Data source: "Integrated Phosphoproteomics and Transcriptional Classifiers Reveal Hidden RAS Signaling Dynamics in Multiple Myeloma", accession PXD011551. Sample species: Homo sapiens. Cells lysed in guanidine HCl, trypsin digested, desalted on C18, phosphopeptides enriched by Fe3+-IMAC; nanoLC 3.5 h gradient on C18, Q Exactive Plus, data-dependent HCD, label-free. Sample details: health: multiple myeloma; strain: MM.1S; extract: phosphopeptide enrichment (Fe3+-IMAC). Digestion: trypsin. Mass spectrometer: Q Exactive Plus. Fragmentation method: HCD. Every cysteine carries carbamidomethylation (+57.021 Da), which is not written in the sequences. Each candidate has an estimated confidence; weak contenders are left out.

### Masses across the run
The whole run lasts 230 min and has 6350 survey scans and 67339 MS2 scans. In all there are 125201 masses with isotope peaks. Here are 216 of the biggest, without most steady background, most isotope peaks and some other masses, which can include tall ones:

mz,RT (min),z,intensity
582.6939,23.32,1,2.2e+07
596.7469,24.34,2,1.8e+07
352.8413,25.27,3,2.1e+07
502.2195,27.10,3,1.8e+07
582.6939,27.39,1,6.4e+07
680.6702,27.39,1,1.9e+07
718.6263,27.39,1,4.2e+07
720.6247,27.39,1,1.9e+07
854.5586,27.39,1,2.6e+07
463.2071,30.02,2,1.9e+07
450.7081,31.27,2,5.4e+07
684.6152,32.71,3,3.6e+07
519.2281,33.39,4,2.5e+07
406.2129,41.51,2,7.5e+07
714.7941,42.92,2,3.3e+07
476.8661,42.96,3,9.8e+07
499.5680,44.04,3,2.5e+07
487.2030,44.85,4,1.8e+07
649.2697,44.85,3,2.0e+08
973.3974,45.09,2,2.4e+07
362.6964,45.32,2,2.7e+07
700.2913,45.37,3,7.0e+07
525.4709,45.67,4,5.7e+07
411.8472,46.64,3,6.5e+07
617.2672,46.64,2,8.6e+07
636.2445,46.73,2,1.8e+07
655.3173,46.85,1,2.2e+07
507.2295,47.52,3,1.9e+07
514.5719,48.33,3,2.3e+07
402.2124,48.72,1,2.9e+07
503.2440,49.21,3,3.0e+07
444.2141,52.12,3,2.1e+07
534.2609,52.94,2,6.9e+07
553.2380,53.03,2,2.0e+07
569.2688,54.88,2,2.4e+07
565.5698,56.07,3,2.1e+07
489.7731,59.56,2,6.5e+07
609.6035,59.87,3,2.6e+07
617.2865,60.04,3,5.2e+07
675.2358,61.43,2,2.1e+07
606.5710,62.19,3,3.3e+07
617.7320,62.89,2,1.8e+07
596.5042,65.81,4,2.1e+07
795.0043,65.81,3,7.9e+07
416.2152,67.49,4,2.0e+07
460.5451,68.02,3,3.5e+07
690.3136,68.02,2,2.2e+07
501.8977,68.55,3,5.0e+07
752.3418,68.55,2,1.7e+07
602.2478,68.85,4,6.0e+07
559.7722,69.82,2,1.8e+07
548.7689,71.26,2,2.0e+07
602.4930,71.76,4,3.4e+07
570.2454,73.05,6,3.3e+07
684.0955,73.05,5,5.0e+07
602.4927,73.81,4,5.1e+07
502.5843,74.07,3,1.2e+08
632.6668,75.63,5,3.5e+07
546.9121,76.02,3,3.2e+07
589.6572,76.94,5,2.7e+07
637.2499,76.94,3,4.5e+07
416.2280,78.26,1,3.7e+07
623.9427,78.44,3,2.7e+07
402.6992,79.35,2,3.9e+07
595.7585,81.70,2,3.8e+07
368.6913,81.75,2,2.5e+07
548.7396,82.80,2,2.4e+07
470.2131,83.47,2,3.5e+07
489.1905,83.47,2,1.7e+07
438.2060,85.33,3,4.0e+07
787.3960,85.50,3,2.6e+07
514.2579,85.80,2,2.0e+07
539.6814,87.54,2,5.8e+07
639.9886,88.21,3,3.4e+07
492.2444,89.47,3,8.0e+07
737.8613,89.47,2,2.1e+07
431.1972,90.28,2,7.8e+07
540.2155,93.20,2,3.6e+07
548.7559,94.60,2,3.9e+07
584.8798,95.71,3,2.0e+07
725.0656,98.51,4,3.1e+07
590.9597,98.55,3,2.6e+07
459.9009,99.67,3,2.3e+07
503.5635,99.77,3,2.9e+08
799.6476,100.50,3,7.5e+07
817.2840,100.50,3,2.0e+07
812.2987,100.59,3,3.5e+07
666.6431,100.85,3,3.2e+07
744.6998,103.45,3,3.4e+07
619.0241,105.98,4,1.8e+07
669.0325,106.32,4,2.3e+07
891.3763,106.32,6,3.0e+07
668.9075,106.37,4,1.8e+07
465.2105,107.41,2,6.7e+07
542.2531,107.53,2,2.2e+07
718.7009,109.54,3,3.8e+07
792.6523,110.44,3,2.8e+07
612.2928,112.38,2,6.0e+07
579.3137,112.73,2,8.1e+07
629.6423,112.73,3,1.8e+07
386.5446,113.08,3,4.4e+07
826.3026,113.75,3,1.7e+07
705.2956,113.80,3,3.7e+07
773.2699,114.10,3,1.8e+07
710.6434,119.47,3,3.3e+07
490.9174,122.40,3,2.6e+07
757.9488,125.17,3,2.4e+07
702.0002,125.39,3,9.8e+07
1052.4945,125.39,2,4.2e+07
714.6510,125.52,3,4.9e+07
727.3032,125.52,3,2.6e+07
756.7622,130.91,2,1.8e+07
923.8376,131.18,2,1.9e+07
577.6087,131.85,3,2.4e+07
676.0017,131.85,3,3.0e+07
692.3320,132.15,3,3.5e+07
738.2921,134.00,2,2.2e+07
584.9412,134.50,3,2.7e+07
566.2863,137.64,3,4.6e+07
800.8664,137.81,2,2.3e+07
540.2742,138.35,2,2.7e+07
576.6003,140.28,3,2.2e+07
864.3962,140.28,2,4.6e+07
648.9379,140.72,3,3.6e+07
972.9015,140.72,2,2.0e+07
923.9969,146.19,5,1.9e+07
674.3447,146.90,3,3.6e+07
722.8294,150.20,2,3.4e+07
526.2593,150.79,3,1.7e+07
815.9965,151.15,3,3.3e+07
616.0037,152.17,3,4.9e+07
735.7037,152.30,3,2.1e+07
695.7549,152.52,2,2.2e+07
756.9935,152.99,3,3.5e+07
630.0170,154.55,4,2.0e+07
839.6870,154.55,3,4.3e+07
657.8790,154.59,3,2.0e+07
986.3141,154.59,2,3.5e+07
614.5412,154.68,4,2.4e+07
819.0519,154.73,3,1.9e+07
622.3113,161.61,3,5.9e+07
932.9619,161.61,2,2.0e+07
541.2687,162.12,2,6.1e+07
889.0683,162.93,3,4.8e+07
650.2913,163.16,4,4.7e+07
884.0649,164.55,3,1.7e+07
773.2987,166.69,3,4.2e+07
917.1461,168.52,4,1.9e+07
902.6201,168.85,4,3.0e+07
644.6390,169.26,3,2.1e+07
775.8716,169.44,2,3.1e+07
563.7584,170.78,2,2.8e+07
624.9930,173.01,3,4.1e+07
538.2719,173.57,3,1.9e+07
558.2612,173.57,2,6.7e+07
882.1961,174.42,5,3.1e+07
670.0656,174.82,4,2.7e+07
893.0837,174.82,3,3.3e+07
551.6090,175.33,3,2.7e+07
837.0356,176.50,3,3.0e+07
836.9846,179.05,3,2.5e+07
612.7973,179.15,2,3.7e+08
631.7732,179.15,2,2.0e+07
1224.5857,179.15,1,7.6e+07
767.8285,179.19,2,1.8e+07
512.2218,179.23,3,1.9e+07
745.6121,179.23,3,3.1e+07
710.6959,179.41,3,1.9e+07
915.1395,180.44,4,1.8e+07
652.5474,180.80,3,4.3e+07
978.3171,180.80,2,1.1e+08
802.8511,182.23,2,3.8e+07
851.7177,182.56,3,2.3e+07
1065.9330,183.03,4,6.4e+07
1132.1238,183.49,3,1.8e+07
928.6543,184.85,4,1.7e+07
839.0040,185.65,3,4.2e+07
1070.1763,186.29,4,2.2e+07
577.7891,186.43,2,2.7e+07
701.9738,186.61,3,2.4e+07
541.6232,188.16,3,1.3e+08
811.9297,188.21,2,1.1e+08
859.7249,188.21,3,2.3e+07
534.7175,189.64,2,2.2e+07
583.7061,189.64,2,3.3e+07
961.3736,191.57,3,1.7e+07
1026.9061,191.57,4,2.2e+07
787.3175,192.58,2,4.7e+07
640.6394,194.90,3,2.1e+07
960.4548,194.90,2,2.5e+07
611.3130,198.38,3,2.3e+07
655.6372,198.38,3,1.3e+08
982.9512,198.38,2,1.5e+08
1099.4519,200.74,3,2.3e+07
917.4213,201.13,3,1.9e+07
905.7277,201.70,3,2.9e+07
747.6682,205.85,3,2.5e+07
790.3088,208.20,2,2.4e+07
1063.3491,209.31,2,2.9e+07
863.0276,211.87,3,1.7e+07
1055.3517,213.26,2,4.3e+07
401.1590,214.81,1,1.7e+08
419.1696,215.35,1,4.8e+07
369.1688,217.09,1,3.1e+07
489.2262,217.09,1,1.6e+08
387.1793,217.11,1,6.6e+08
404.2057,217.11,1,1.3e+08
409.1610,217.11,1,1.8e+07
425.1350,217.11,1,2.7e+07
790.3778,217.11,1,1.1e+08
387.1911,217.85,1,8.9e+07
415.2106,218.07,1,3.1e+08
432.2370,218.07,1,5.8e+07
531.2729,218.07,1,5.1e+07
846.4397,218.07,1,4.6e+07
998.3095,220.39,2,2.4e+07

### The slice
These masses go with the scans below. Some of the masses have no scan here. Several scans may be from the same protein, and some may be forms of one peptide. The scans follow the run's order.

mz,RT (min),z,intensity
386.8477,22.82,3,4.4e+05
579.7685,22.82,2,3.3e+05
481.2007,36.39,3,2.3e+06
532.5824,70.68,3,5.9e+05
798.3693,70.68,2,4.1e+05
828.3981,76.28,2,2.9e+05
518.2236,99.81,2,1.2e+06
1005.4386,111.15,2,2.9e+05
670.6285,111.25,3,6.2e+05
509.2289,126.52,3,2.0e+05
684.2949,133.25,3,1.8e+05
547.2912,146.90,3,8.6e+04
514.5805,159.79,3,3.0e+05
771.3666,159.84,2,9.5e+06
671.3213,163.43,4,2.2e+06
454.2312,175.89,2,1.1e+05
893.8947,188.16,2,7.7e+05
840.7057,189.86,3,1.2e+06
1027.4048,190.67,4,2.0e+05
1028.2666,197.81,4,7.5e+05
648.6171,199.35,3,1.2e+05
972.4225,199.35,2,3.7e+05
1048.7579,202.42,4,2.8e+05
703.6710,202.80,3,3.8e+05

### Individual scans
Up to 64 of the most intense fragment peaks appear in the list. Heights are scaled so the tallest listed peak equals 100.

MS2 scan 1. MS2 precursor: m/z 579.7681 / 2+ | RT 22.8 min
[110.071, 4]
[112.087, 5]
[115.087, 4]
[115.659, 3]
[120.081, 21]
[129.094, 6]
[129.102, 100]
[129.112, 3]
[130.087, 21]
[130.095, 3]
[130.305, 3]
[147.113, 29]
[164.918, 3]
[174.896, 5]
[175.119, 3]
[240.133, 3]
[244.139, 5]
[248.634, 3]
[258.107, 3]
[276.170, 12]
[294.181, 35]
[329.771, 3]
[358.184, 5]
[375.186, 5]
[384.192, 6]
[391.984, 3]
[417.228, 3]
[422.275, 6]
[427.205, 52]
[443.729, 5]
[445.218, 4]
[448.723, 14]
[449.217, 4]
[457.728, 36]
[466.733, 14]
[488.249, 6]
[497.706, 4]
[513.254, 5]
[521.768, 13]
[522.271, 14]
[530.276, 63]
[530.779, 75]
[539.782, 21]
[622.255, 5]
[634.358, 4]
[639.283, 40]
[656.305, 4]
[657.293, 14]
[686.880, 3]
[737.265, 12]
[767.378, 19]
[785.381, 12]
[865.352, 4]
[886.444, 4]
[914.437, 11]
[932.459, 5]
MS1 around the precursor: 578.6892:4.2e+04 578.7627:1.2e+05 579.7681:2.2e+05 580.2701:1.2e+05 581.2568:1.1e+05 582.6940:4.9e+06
Putative IDs:
* RSNS[+79.9663]PDKFK, probability 99%
Identified fragments:
immonium R-NH3: 112.087
immonium F: 120.081
y1-H2O: 129.102
a1: 129.112
y1-NH3: 130.087
y1: 147.113
b2: 244.139
y2-H2O: 276.170
y2: 294.181
b3: 358.184
b7-H3PO4^2+: 384.192
y3: 422.275
b4-H3PO4: 427.205
b8-H3PO4^2+: 457.728
PDKF internal: 488.249
b8-H2O^2+: 497.706
p-H3PO4^2+: 530.779
y5: 634.358
b6-H3PO4: 639.283
b6: 737.265
b7-H3PO4: 767.378
b7: 865.352
b8-H3PO4: 914.437

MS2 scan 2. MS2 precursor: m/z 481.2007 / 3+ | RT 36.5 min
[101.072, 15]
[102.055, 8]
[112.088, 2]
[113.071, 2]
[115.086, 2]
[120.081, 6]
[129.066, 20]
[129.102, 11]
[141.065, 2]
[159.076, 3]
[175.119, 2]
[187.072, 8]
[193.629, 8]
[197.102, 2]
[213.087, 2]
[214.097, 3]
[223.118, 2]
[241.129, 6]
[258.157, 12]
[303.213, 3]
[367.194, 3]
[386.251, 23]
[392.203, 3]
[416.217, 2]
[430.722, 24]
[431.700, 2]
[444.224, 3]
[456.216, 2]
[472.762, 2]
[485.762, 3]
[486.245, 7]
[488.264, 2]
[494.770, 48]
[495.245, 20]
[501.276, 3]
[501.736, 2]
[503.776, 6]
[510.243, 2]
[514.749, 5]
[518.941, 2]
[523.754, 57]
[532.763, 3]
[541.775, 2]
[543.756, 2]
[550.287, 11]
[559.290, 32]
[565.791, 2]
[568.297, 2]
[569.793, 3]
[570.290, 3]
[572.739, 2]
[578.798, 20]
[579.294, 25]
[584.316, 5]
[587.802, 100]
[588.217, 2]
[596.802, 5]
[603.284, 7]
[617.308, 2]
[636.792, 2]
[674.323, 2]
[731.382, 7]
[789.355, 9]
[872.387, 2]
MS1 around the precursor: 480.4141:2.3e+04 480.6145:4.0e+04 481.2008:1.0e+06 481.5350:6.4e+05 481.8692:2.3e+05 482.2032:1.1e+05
Putative IDs: no reliable match

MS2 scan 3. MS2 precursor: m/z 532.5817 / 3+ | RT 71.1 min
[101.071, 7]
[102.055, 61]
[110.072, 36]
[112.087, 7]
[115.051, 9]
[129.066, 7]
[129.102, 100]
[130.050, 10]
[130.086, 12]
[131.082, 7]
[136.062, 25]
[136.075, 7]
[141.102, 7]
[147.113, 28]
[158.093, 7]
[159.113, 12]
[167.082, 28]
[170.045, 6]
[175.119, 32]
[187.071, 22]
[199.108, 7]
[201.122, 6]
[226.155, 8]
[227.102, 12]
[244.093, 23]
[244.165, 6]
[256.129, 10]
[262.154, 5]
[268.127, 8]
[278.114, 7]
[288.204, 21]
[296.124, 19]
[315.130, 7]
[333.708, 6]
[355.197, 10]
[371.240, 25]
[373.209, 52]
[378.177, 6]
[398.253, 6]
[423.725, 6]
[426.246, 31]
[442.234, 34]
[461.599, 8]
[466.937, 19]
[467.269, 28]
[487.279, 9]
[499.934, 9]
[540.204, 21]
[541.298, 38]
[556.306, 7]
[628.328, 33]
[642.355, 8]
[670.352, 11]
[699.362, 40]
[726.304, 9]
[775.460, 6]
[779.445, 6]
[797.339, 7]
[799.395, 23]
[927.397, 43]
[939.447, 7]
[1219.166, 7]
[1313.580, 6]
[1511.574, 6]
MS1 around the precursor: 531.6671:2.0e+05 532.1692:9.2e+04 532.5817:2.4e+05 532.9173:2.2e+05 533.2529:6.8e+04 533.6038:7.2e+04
Putative IDs:
* KLGAGEGGEASVS[+79.9663]PEK, probability 99%
Identified fragments:
immonium E: 102.055
y1-H2O: 129.102
y1-NH3: 130.086
b3-H2O^2+: 141.102
y1: 147.113
GEG internal: 244.093
GAGE internal: 315.130
y3-H2O: 355.197
y3: 373.209
y4-H3PO4: 442.234
y4: 540.204
y5-H3PO4: 541.298
b6: 556.306
y6-H3PO4: 628.328
a8: 642.355
b8: 670.352
y7-H3PO4: 699.362
y6: 726.304
y7: 797.339
b9: 799.395
b11-H2O: 939.447

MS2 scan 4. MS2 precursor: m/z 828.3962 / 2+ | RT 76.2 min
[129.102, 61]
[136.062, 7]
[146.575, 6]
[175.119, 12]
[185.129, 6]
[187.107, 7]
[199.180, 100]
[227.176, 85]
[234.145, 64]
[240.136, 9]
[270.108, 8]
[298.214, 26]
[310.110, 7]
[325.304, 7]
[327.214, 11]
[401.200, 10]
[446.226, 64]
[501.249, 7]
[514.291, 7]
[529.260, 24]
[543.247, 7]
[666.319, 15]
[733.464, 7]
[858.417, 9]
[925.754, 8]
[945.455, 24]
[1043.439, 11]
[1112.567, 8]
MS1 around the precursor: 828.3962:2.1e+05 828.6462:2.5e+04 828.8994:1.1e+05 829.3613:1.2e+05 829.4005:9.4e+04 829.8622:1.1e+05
Putative IDs:
* ILATDVSSKNT[+79.9663]PDSK, probability 75%
* ILATDVSS[+79.9663]KNTPDSK, probability 10%
* ILATDVS[+79.9663]SKNTPDSK, probability 10%
Localization is not certain.
Identified fragments, assuming the first:
y1-H2O: 129.102
LA internal: 185.129
VS internal: 187.107
a2: 199.180
b2: 227.176
y2: 234.145
b3: 298.214
y4: 446.226
b5: 514.291
y5-H3PO4: 529.260
y9-H3PO4: 945.455
y9: 1043.439

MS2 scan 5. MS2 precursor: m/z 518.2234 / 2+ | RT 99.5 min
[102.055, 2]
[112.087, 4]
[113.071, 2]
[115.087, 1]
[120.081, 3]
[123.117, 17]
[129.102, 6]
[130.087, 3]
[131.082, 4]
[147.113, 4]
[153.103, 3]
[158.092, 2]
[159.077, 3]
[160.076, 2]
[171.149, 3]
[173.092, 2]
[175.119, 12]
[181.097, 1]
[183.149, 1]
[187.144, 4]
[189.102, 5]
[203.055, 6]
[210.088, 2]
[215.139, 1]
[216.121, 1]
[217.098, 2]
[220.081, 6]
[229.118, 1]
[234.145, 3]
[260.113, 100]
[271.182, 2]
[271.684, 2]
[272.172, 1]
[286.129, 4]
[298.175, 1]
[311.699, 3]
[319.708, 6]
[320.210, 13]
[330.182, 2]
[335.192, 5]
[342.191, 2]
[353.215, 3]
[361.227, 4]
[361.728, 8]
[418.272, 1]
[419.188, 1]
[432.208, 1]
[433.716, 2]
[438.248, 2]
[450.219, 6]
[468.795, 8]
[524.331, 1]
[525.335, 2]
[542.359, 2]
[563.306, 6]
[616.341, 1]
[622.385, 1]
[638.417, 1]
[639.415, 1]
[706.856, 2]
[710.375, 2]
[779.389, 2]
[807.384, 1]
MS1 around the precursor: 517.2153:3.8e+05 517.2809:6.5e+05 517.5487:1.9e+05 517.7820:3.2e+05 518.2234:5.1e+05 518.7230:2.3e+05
Putative IDs:
* ASS[+79.9663]FLDTSK, probability 85%
* AS[+79.9663]SFLDTSK, probability 5%
Localization is not certain.
Identified fragments, assuming the first:
immonium F: 120.081
y1-H2O: 129.102
y1-NH3: 130.087
a2: 131.082
y1: 147.113
b2: 159.077
y4-NH3^2+: 217.098
y2: 234.145
y3: 335.192
y4-H2O: 432.208
y8-H3PO4^2+: 433.716
y4: 450.219
y5: 563.306
y6: 710.375
y7-H3PO4: 779.389

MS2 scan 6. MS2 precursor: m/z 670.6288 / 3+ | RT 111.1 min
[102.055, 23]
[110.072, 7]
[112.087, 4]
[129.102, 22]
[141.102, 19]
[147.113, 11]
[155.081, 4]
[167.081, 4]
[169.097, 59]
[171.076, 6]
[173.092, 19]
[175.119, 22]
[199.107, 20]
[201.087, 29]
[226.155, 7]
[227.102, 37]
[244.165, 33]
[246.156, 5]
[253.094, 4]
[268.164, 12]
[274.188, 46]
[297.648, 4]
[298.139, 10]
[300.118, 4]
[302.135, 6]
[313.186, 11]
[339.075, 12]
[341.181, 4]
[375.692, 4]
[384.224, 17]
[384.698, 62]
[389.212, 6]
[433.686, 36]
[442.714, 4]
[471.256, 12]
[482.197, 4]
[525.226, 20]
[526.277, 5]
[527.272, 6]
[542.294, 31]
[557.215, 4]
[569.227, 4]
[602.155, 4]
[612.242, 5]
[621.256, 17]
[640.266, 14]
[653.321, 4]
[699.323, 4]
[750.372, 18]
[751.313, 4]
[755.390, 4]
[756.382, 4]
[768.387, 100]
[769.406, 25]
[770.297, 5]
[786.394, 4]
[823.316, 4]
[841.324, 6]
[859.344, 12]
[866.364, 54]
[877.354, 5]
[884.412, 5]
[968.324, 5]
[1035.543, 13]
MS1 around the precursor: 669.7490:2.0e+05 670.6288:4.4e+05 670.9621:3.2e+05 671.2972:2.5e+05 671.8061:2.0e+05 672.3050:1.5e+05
Putative IDs:
* AETSEGSGSAPAVPEASAS[+79.9663]PK, probability 99%
Identified fragments:
immonium E: 102.055
y1-H2O: 129.102
AP-CO internal: 141.102
y1: 147.113
AP internal: 169.097
a2: 173.092
PE-CO internal: 199.107
b2: 201.087
y2-H2O: 226.155
PE internal: 227.102
y2: 244.165
PAV internal: 268.164
PEA internal: 298.139
b3: 302.135
y3-H3PO4: 313.186
y4-H3PO4: 384.224
y8-H3PO4^2+: 384.698
y8^2+: 433.686
y5-H3PO4: 471.256
y4: 482.197
y6-H3PO4: 542.294
b6-H2O: 557.215
y5: 569.227
y6: 640.266
y8-H3PO4: 768.387
b10-H2O: 859.344
y8: 866.364
b10: 877.354
y11-H3PO4: 1035.543

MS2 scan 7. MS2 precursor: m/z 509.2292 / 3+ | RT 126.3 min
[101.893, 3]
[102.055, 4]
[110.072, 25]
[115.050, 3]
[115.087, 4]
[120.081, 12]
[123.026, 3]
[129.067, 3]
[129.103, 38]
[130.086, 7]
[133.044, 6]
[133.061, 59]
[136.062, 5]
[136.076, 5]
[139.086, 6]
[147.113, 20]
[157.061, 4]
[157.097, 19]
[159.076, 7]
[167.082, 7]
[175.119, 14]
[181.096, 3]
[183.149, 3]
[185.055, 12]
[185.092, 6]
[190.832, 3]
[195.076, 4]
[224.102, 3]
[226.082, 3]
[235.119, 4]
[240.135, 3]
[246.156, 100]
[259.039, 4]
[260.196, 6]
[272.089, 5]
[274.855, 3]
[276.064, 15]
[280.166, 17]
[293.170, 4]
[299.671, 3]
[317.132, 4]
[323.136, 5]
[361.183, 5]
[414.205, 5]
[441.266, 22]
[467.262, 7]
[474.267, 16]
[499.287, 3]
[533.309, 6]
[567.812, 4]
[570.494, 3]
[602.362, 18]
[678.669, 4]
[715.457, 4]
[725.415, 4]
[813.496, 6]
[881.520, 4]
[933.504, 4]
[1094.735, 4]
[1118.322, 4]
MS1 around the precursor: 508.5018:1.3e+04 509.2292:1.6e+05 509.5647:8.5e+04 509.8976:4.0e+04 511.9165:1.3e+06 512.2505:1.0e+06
Putative IDs:
* DCSPSS[+79.9663]PLKLDAR, probability 98%
Identified fragments:
immonium C(cam): 133.044
y1: 175.119
y3^2+: 181.096
y2: 246.156
b2: 276.064
y5-NH3^2+: 293.170
y3: 361.183
y8-H3PO4^2+: 441.266
y4: 474.267
y10-H3PO4^2+: 533.309
y5: 602.362
y8-H3PO4: 881.520

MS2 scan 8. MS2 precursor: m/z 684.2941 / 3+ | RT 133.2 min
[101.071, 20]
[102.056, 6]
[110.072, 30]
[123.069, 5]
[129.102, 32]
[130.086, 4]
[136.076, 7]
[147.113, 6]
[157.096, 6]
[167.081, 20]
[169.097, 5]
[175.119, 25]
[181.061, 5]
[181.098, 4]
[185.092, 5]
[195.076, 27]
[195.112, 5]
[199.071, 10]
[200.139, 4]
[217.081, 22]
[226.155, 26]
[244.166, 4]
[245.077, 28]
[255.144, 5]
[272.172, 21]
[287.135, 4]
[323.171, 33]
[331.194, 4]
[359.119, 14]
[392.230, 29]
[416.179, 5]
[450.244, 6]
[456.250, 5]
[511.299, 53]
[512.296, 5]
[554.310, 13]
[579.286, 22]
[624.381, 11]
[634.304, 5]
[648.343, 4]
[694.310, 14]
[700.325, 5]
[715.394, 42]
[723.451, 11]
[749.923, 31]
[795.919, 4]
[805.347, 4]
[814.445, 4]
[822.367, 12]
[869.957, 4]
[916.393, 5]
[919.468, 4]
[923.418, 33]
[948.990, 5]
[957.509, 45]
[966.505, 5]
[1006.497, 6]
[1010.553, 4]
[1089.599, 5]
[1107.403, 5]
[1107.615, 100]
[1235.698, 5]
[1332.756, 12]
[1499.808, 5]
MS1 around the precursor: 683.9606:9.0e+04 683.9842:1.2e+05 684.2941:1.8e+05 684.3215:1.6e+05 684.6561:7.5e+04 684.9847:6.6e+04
Putative IDs:
* DENIHTS[+79.9663]HITQDEFQR selected as M+1, probability 70%
* DENIHT[+79.9663]SHITQDEFQR selected as M+1, probability 30%
Localization is not certain.
Identified fragments, assuming the first:
immonium Q: 101.071
immonium E: 102.056
immonium H: 110.072
y1: 175.119
a2: 217.081
b2: 245.077
b3: 359.119
y3: 450.244
y4: 579.286
y5: 694.310
y6-NH3: 805.347
y6: 822.367
b8-H3PO4: 916.393
y7: 923.418

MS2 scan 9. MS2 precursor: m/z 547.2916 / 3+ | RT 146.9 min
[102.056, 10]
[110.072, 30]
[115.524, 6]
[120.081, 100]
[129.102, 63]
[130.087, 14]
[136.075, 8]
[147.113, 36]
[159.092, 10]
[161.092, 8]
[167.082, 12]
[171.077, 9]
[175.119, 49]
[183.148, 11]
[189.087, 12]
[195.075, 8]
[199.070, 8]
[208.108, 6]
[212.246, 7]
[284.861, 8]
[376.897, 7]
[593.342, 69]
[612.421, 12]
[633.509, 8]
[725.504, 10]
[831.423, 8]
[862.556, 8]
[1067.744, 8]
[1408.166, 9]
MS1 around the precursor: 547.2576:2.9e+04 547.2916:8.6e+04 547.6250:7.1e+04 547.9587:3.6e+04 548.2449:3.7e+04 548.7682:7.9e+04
Putative IDs:
* TSVPS[+79.9663]PEHLVKPLR, probability 85%
Identified fragments:
immonium E: 102.056
immonium H: 110.072
a2: 161.092
b2-H2O: 171.077
y1: 175.119
b2: 189.087
y5: 612.421
y6: 725.504
y7: 862.556

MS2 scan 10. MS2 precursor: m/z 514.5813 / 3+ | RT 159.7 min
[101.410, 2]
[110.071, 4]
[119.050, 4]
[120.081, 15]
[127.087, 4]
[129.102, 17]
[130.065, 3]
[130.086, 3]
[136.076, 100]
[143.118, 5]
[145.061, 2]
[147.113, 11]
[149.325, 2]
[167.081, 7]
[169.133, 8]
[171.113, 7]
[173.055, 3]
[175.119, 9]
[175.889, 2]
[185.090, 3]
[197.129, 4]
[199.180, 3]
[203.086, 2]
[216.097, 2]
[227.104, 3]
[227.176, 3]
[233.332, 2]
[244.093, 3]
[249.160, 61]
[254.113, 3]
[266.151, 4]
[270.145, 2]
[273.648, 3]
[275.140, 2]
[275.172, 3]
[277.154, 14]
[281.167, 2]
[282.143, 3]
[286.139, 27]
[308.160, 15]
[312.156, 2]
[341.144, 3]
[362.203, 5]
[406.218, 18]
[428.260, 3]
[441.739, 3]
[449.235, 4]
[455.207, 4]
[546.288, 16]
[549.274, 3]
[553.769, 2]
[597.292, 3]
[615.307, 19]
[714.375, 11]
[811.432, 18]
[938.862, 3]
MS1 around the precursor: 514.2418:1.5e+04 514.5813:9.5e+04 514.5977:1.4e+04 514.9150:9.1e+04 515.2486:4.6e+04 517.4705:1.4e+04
Putative IDs:
* YLLGDAPVS[+79.9663]PSSQK, probability 99%
Identified fragments:
y1-H2O: 129.102
y1-NH3: 130.086
immonium Y: 136.076
LG-CO internal: 143.118
GD-CO internal: 145.061
y1: 147.113
PS-H2O internal: 167.081
PV-CO internal: 169.133
LG internal: 171.113
GD internal: 173.055
PS internal: 185.090
PV internal: 197.129
LL-CO internal: 199.180
SQ internal: 216.097
LL internal: 227.176
GDA internal: 244.093
a2: 249.160
y5^2+: 273.648
y2: 275.172
b2: 277.154
LGD internal: 286.139
y6-H3PO4^2+: 308.160
GDAP internal: 341.144
y3: 362.203
y8-H3PO4^2+: 406.218
y9-H3PO4^2+: 441.739
y4: 449.235
y8^2+: 455.207
y5: 546.288
b6-H2O: 615.307
y7-H3PO4: 714.375
b8-H2O: 811.432

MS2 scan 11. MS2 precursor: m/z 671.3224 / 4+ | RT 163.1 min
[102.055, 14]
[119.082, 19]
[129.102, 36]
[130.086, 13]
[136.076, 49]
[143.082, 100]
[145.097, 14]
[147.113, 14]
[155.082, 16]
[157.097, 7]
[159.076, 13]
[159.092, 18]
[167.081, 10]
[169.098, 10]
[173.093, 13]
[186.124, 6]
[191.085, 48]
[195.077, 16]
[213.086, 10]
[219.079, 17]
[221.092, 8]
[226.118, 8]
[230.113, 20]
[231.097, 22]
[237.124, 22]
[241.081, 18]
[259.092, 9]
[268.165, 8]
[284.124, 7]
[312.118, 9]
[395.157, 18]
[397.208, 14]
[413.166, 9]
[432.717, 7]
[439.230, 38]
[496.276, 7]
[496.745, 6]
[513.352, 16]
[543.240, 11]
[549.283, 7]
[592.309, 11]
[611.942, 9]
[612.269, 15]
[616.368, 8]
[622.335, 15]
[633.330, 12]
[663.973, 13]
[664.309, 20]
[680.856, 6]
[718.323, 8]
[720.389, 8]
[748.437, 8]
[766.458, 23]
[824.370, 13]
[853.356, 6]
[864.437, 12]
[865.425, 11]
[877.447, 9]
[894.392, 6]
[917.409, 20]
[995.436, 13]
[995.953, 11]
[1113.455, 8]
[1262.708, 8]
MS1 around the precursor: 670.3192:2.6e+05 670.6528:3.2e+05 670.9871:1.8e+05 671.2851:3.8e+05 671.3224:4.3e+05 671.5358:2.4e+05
Putative IDs: no confident match

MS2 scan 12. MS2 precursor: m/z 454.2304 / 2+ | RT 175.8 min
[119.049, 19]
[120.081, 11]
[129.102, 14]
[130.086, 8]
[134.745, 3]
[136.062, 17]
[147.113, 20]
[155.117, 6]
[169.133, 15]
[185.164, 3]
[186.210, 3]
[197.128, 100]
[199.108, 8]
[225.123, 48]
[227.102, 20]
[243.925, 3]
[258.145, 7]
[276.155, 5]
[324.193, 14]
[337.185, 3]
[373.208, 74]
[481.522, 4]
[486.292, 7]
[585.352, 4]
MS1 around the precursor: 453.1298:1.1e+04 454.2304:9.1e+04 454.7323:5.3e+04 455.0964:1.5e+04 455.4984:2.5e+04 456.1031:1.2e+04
Putative IDs:
* [+42.0106]-S[+79.9663]LVIPEK, probability 99%
Identified fragments:
y1-H2O: 129.102
y1-NH3: 130.086
y1: 147.113
PE-CO internal: 199.108
b2-H3PO4: 225.123
PE internal: 227.102
y2-H2O: 258.145
y2: 276.155
b3-H3PO4: 324.193
y3: 373.208
y4: 486.292

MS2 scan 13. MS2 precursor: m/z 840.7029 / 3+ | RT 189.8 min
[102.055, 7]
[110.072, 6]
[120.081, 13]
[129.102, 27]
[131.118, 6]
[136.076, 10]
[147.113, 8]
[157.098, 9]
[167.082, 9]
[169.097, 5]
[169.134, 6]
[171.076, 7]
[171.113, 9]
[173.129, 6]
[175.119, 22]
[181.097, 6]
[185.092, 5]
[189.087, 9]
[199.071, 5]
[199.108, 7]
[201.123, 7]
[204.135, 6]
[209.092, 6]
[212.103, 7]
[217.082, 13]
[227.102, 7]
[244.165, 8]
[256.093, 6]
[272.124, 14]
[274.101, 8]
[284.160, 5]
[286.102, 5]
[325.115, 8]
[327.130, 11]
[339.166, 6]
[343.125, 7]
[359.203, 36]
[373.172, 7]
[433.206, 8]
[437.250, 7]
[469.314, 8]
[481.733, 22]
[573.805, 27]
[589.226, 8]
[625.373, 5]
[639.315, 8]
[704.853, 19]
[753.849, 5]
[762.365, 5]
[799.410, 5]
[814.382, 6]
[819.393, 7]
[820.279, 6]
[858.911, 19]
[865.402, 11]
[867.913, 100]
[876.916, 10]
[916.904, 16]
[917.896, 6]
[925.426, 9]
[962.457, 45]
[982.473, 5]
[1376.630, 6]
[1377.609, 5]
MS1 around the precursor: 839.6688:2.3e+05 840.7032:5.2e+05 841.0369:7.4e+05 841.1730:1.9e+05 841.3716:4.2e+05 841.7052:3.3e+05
Putative IDs:
* VGDTSLDPNDFDFTVTGRGS[+79.9663]PSR, probability 85%
* VGDTSLDPNDFDFTVT[+79.9663]GRGSPSR, probability 5%
Localization is not certain.
Identified fragments, assuming the first:
immonium F: 120.081
a2: 129.102
b2: 157.098
PS-H2O internal: 167.082
TS-H2O internal: 171.076
SL-CO internal: 173.129
y1: 175.119
PS internal: 185.092
TS internal: 189.087
DT-H2O internal: 199.071
SL internal: 201.123
PN internal: 212.103
DT internal: 217.082
GDT-H2O internal: 256.093
b3: 272.124
GDT internal: 274.101
DPN internal: 327.130
y3: 359.203
b4: 373.172
y11-H3PO4^2+: 573.805
PNDFD internal: 589.226
y13-H3PO4^2+: 704.853
y13^2+: 753.849
y14-H3PO4^2+: 762.365
y8-H3PO4: 799.410
y15-H3PO4^2+: 819.393
y16-H3PO4^2+: 867.913
y16^2+: 916.904
y17-H3PO4^2+: 925.426

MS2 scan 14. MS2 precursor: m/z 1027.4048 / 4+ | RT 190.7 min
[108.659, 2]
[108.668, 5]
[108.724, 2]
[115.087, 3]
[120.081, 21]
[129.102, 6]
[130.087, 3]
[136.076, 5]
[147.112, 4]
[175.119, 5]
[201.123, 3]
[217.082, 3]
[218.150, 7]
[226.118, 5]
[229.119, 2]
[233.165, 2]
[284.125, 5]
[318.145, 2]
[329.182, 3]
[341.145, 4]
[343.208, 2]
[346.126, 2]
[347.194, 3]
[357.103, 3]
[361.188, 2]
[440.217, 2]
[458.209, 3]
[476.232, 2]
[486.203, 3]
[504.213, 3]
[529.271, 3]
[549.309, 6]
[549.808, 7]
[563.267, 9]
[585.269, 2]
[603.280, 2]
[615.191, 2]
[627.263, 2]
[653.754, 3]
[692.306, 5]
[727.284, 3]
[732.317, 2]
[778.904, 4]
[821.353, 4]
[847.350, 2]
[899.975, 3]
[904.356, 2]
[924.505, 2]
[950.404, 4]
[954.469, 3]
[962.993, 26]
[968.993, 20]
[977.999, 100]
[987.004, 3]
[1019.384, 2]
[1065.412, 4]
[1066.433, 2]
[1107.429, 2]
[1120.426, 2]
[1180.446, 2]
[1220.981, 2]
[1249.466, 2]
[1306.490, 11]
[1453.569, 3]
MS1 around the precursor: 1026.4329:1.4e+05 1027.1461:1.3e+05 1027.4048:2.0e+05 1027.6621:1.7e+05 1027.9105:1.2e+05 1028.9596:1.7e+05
Putative IDs: unidentified

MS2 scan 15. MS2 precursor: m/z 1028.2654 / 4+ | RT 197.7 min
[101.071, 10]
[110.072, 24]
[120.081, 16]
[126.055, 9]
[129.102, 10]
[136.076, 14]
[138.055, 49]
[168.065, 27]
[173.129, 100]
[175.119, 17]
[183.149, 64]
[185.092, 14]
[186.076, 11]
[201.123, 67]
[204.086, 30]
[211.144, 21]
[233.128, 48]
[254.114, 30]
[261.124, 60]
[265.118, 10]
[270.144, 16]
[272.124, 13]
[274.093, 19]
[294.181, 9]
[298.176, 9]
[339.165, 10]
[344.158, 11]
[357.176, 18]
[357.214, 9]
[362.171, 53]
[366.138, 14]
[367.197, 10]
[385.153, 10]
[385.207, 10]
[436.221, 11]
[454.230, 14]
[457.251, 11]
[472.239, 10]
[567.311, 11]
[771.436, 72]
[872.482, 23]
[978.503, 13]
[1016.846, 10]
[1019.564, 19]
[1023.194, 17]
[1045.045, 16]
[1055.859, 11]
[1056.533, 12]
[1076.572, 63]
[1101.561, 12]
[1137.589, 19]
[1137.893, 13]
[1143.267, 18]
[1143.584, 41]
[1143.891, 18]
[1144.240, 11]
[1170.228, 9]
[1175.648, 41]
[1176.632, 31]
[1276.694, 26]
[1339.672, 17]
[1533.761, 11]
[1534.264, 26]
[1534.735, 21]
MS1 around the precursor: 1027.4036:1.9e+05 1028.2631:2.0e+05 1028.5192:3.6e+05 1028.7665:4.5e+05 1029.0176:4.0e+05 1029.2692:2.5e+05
Putative IDs:
* TVSSPIPYTPS[+79.9663]PSSSRPISPGLSYASHTVGFTPPTSLTR, probability 30%
* TVSSPIPYTPSPSSSRPIS[+79.9663]PGLSYASHTVGFTPPTSLTR, probability 20%
* TVSSPIPYT[+79.9663]PSPSSSRPISPGLSYASHTVGFTPPTSLTR, probability 15%
* TVSS[+79.9663]PIPYTPSPSSSRPISPGLSYASHTVGFTPPTSLTR, probability 5%
Localization is not certain.
Identified fragments, assuming the first:
immonium H: 110.072
immonium F: 120.081
immonium Y: 136.076
a2: 173.129
y1: 175.119
PI-CO internal: 183.149
SP internal: 185.092
b2: 201.123
PI internal: 211.144
PY-CO internal: 233.128
SSP-H2O internal: 254.114
PY internal: 261.124
YT internal: 265.118
b3-H2O: 270.144
SSP internal: 272.124
SPI internal: 298.176
PYT-H2O internal: 344.158
b4-H2O: 357.176
PYT internal: 362.171
SSPI internal: 385.207
b5-H2O: 454.230
b5: 472.239
b6-H2O: 567.311
y7: 771.436
y8: 872.482
y9: 1019.564
y20^2+: 1045.045
y10: 1076.572
y11: 1175.648
y12: 1276.694
y29^2+: 1534.264

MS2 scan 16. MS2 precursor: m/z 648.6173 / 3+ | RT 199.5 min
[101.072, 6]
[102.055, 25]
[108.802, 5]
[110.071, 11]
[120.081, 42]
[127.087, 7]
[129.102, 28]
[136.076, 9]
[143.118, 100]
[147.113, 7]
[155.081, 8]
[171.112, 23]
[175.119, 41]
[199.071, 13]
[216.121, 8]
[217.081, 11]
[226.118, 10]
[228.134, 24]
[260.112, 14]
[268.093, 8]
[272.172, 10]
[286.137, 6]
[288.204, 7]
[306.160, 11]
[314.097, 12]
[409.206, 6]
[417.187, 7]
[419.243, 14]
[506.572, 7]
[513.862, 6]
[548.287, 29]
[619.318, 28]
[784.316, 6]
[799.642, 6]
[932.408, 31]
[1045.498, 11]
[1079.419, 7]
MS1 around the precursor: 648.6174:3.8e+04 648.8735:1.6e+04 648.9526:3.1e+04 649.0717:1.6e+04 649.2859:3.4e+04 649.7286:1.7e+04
Putative IDs:
* GIGLDESELDS[+79.9663]EAELMR, probability 98%
Identified fragments:
immonium E: 102.055
a2: 143.118
b2: 171.112
y1: 175.119
ES-H2O internal: 199.071
ES internal: 217.081
b3: 228.134
GLD internal: 286.137
y2: 306.160
y3: 419.243
y4: 548.287
y5: 619.318
y8-H3PO4: 932.408
y9-H3PO4: 1045.498

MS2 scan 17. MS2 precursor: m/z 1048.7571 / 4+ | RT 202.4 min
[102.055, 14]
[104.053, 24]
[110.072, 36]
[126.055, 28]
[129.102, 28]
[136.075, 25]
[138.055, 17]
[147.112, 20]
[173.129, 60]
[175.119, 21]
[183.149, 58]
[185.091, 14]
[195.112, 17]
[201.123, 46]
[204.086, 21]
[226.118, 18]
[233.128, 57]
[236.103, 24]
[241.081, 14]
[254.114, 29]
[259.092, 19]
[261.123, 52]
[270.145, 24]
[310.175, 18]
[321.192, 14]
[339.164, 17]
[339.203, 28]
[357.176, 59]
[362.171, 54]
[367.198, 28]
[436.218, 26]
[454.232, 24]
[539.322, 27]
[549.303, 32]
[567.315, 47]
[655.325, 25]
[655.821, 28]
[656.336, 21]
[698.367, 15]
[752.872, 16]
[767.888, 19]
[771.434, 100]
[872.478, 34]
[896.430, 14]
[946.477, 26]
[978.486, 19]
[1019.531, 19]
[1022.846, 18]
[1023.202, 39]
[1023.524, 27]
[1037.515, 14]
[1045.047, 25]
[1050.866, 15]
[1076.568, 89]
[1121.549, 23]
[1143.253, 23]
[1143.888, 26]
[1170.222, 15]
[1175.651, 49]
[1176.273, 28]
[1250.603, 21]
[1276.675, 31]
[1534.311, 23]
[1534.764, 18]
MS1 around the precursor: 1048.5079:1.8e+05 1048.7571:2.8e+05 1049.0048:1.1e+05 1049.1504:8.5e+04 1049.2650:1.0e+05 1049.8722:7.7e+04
Putative IDs:
* TVSS[+79.9663]PIPYTPS[+79.9663]PSSSRPISPGLSYASHTVGFTPPTSLTR selected as M+2, probability 20%
* TVSS[+79.9663]PIPYTPSPSSSRPIS[+79.9663]PGLSYASHTVGFTPPTSLTR selected as M+2, probability 15%
* TVS[+79.9663]SPIPYTPS[+79.9663]PSSSRPISPGLSYASHTVGFTPPTSLTR selected as M+2, probability 15%
* TVS[+79.9663]SPIPYTPSPSSSRPIS[+79.9663]PGLSYASHTVGFTPPTSLTR selected as M+2, probability 10%
Localization is not certain.
Identified fragments, assuming the first:
immonium H: 110.072
immonium Y: 136.075
a2: 173.129
y1: 175.119
b2: 201.123
b3-H2O: 270.145
b4-H3PO4: 357.176
PYT internal: 362.171
b5-H3PO4: 454.232
b6-H3PO4: 567.315
y13-H2O^2+: 698.367
y7: 771.434
y8: 872.478
y20^2+: 1045.047
y10: 1076.568
y11: 1175.651
y12: 1276.675

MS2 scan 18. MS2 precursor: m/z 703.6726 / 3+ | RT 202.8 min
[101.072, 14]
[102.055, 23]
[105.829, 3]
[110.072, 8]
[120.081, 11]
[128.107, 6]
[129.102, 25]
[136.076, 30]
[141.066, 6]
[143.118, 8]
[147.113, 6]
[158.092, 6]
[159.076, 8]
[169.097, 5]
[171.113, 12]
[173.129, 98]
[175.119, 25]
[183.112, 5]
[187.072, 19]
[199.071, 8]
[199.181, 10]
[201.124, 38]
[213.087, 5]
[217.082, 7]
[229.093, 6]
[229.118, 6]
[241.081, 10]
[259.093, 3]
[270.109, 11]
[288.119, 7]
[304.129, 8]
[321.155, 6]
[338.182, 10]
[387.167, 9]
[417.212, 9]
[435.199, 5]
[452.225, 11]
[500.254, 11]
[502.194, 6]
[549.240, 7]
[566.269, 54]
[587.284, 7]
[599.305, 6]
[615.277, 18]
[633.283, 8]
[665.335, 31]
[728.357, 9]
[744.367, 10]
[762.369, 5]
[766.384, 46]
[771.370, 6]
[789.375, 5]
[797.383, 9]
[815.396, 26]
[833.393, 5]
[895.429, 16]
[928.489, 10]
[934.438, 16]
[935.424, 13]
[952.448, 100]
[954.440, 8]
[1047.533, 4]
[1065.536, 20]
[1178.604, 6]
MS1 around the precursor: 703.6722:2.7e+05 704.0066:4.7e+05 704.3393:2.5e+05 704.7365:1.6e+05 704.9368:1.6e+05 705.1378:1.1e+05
Putative IDs:
* TVLDTS[+79.9663]YALIGETVNNYR, probability 55%
* TVLDT[+79.9663]SYALIGETVNNYR, probability 30%
Localization is not certain.
Identified fragments, assuming the first:
immonium E: 102.055
immonium Y: 136.076
IG-CO internal: 143.118
y1-NH3: 158.092
GE-CO internal: 159.076
IG internal: 171.113
a2: 173.129
y1: 175.119
b2-H2O: 183.112
GE internal: 187.072
DT-H2O internal: 199.071
b2: 201.124
DT internal: 217.082
NN internal: 229.093
LD internal: 229.118
GET-H2O internal: 270.109
GET internal: 288.119
y2-NH3: 321.155
y2: 338.182
y3-NH3: 435.199
y3: 452.225
y4-NH3: 549.240
y4: 566.269
b6-H3PO4: 599.305
y5: 665.335
b7-H3PO4: 762.369
y6: 766.384
y7: 895.429
y8-H2O: 934.438
y8-NH3: 935.424
y8: 952.448
y9: 1065.536

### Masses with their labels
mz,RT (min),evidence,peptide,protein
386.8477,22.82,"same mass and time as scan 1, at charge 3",RSNS[+79.9663]PDKFK,CCDC6
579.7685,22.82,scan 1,RSNS[+79.9663]PDKFK,CCDC6
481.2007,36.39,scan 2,unassigned,-
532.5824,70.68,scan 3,KLGAGEGGEASVS[+79.9663]PEK,TCOF1
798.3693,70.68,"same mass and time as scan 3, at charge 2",KLGAGEGGEASVS[+79.9663]PEK,TCOF1
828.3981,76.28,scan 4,ILATDVSSKNT[+79.9663]PDSK (site uncertain),CENPC
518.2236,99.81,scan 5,ASS[+79.9663]FLDTSK (site uncertain),DMXL1
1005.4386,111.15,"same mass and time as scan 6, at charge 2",AETSEGSGSAPAVPEASAS[+79.9663]PK,MECP2
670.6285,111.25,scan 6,AETSEGSGSAPAVPEASAS[+79.9663]PK,MECP2
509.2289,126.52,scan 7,DCSPSS[+79.9663]PLKLDAR,DMXL1
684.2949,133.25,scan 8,DENIHTS[+79.9663]HITQDEFQR selected as M+1 (site uncertain),CENPC
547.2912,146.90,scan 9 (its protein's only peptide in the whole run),TSVPS[+79.9663]PEHLVKPLR,DENND1A (or a close relative) (rests on one peptide)
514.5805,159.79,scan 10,YLLGDAPVS[+79.9663]PSSQK,TERF2IP
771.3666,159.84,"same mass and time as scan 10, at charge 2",YLLGDAPVS[+79.9663]PSSQK,TERF2IP
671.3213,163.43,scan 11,unassigned,-
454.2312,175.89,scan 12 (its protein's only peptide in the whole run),[+42.0106]-S[+79.9663]LVIPEK,RPS18 (rests on one peptide)
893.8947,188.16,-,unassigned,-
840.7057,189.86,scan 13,VGDTSLDPNDFDFTVTGRGS[+79.9663]PSR (site uncertain),MECP2
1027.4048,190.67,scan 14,unassigned,-
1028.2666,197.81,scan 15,TVSSPIPYTPS[+79.9663]PSSSRPISPGLSYASHTVGFTPPTSLTR (only a guess),"CCDC6, if the peptide is right"
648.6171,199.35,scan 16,GIGLDESELDS[+79.9663]EAELMR,TGS1
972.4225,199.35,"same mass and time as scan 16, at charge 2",GIGLDESELDS[+79.9663]EAELMR,TGS1
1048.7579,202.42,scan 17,TVSS[+79.9663]PIPYTPS[+79.9663]PSSSRPISPGLSYASHTVGFTPPTSLTR selected as M+2 (only a guess),"CCDC6, if the peptide is right"
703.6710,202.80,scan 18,TVLDTS[+79.9663]YALIGETVNNYR (site uncertain),CENPC

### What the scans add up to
- Scans 4, 8 and 18: 3 peptides of Centromere protein C (CENPC, Q03188). These scans cover residues 120-134, 379-396 and 441-456 of its 943 residues.
- Scans 5 and 7: 2 peptides of DmX-like protein 1 (DMXL1, Q9Y485). These scans cover residues 1894-1915 of its 3027 residues.
- Scans 6 and 13: 2 peptides of Methyl-CpG-binding protein 2 (MECP2, P51608). These scans cover residues 62-82 and 145-167 of its 486 residues.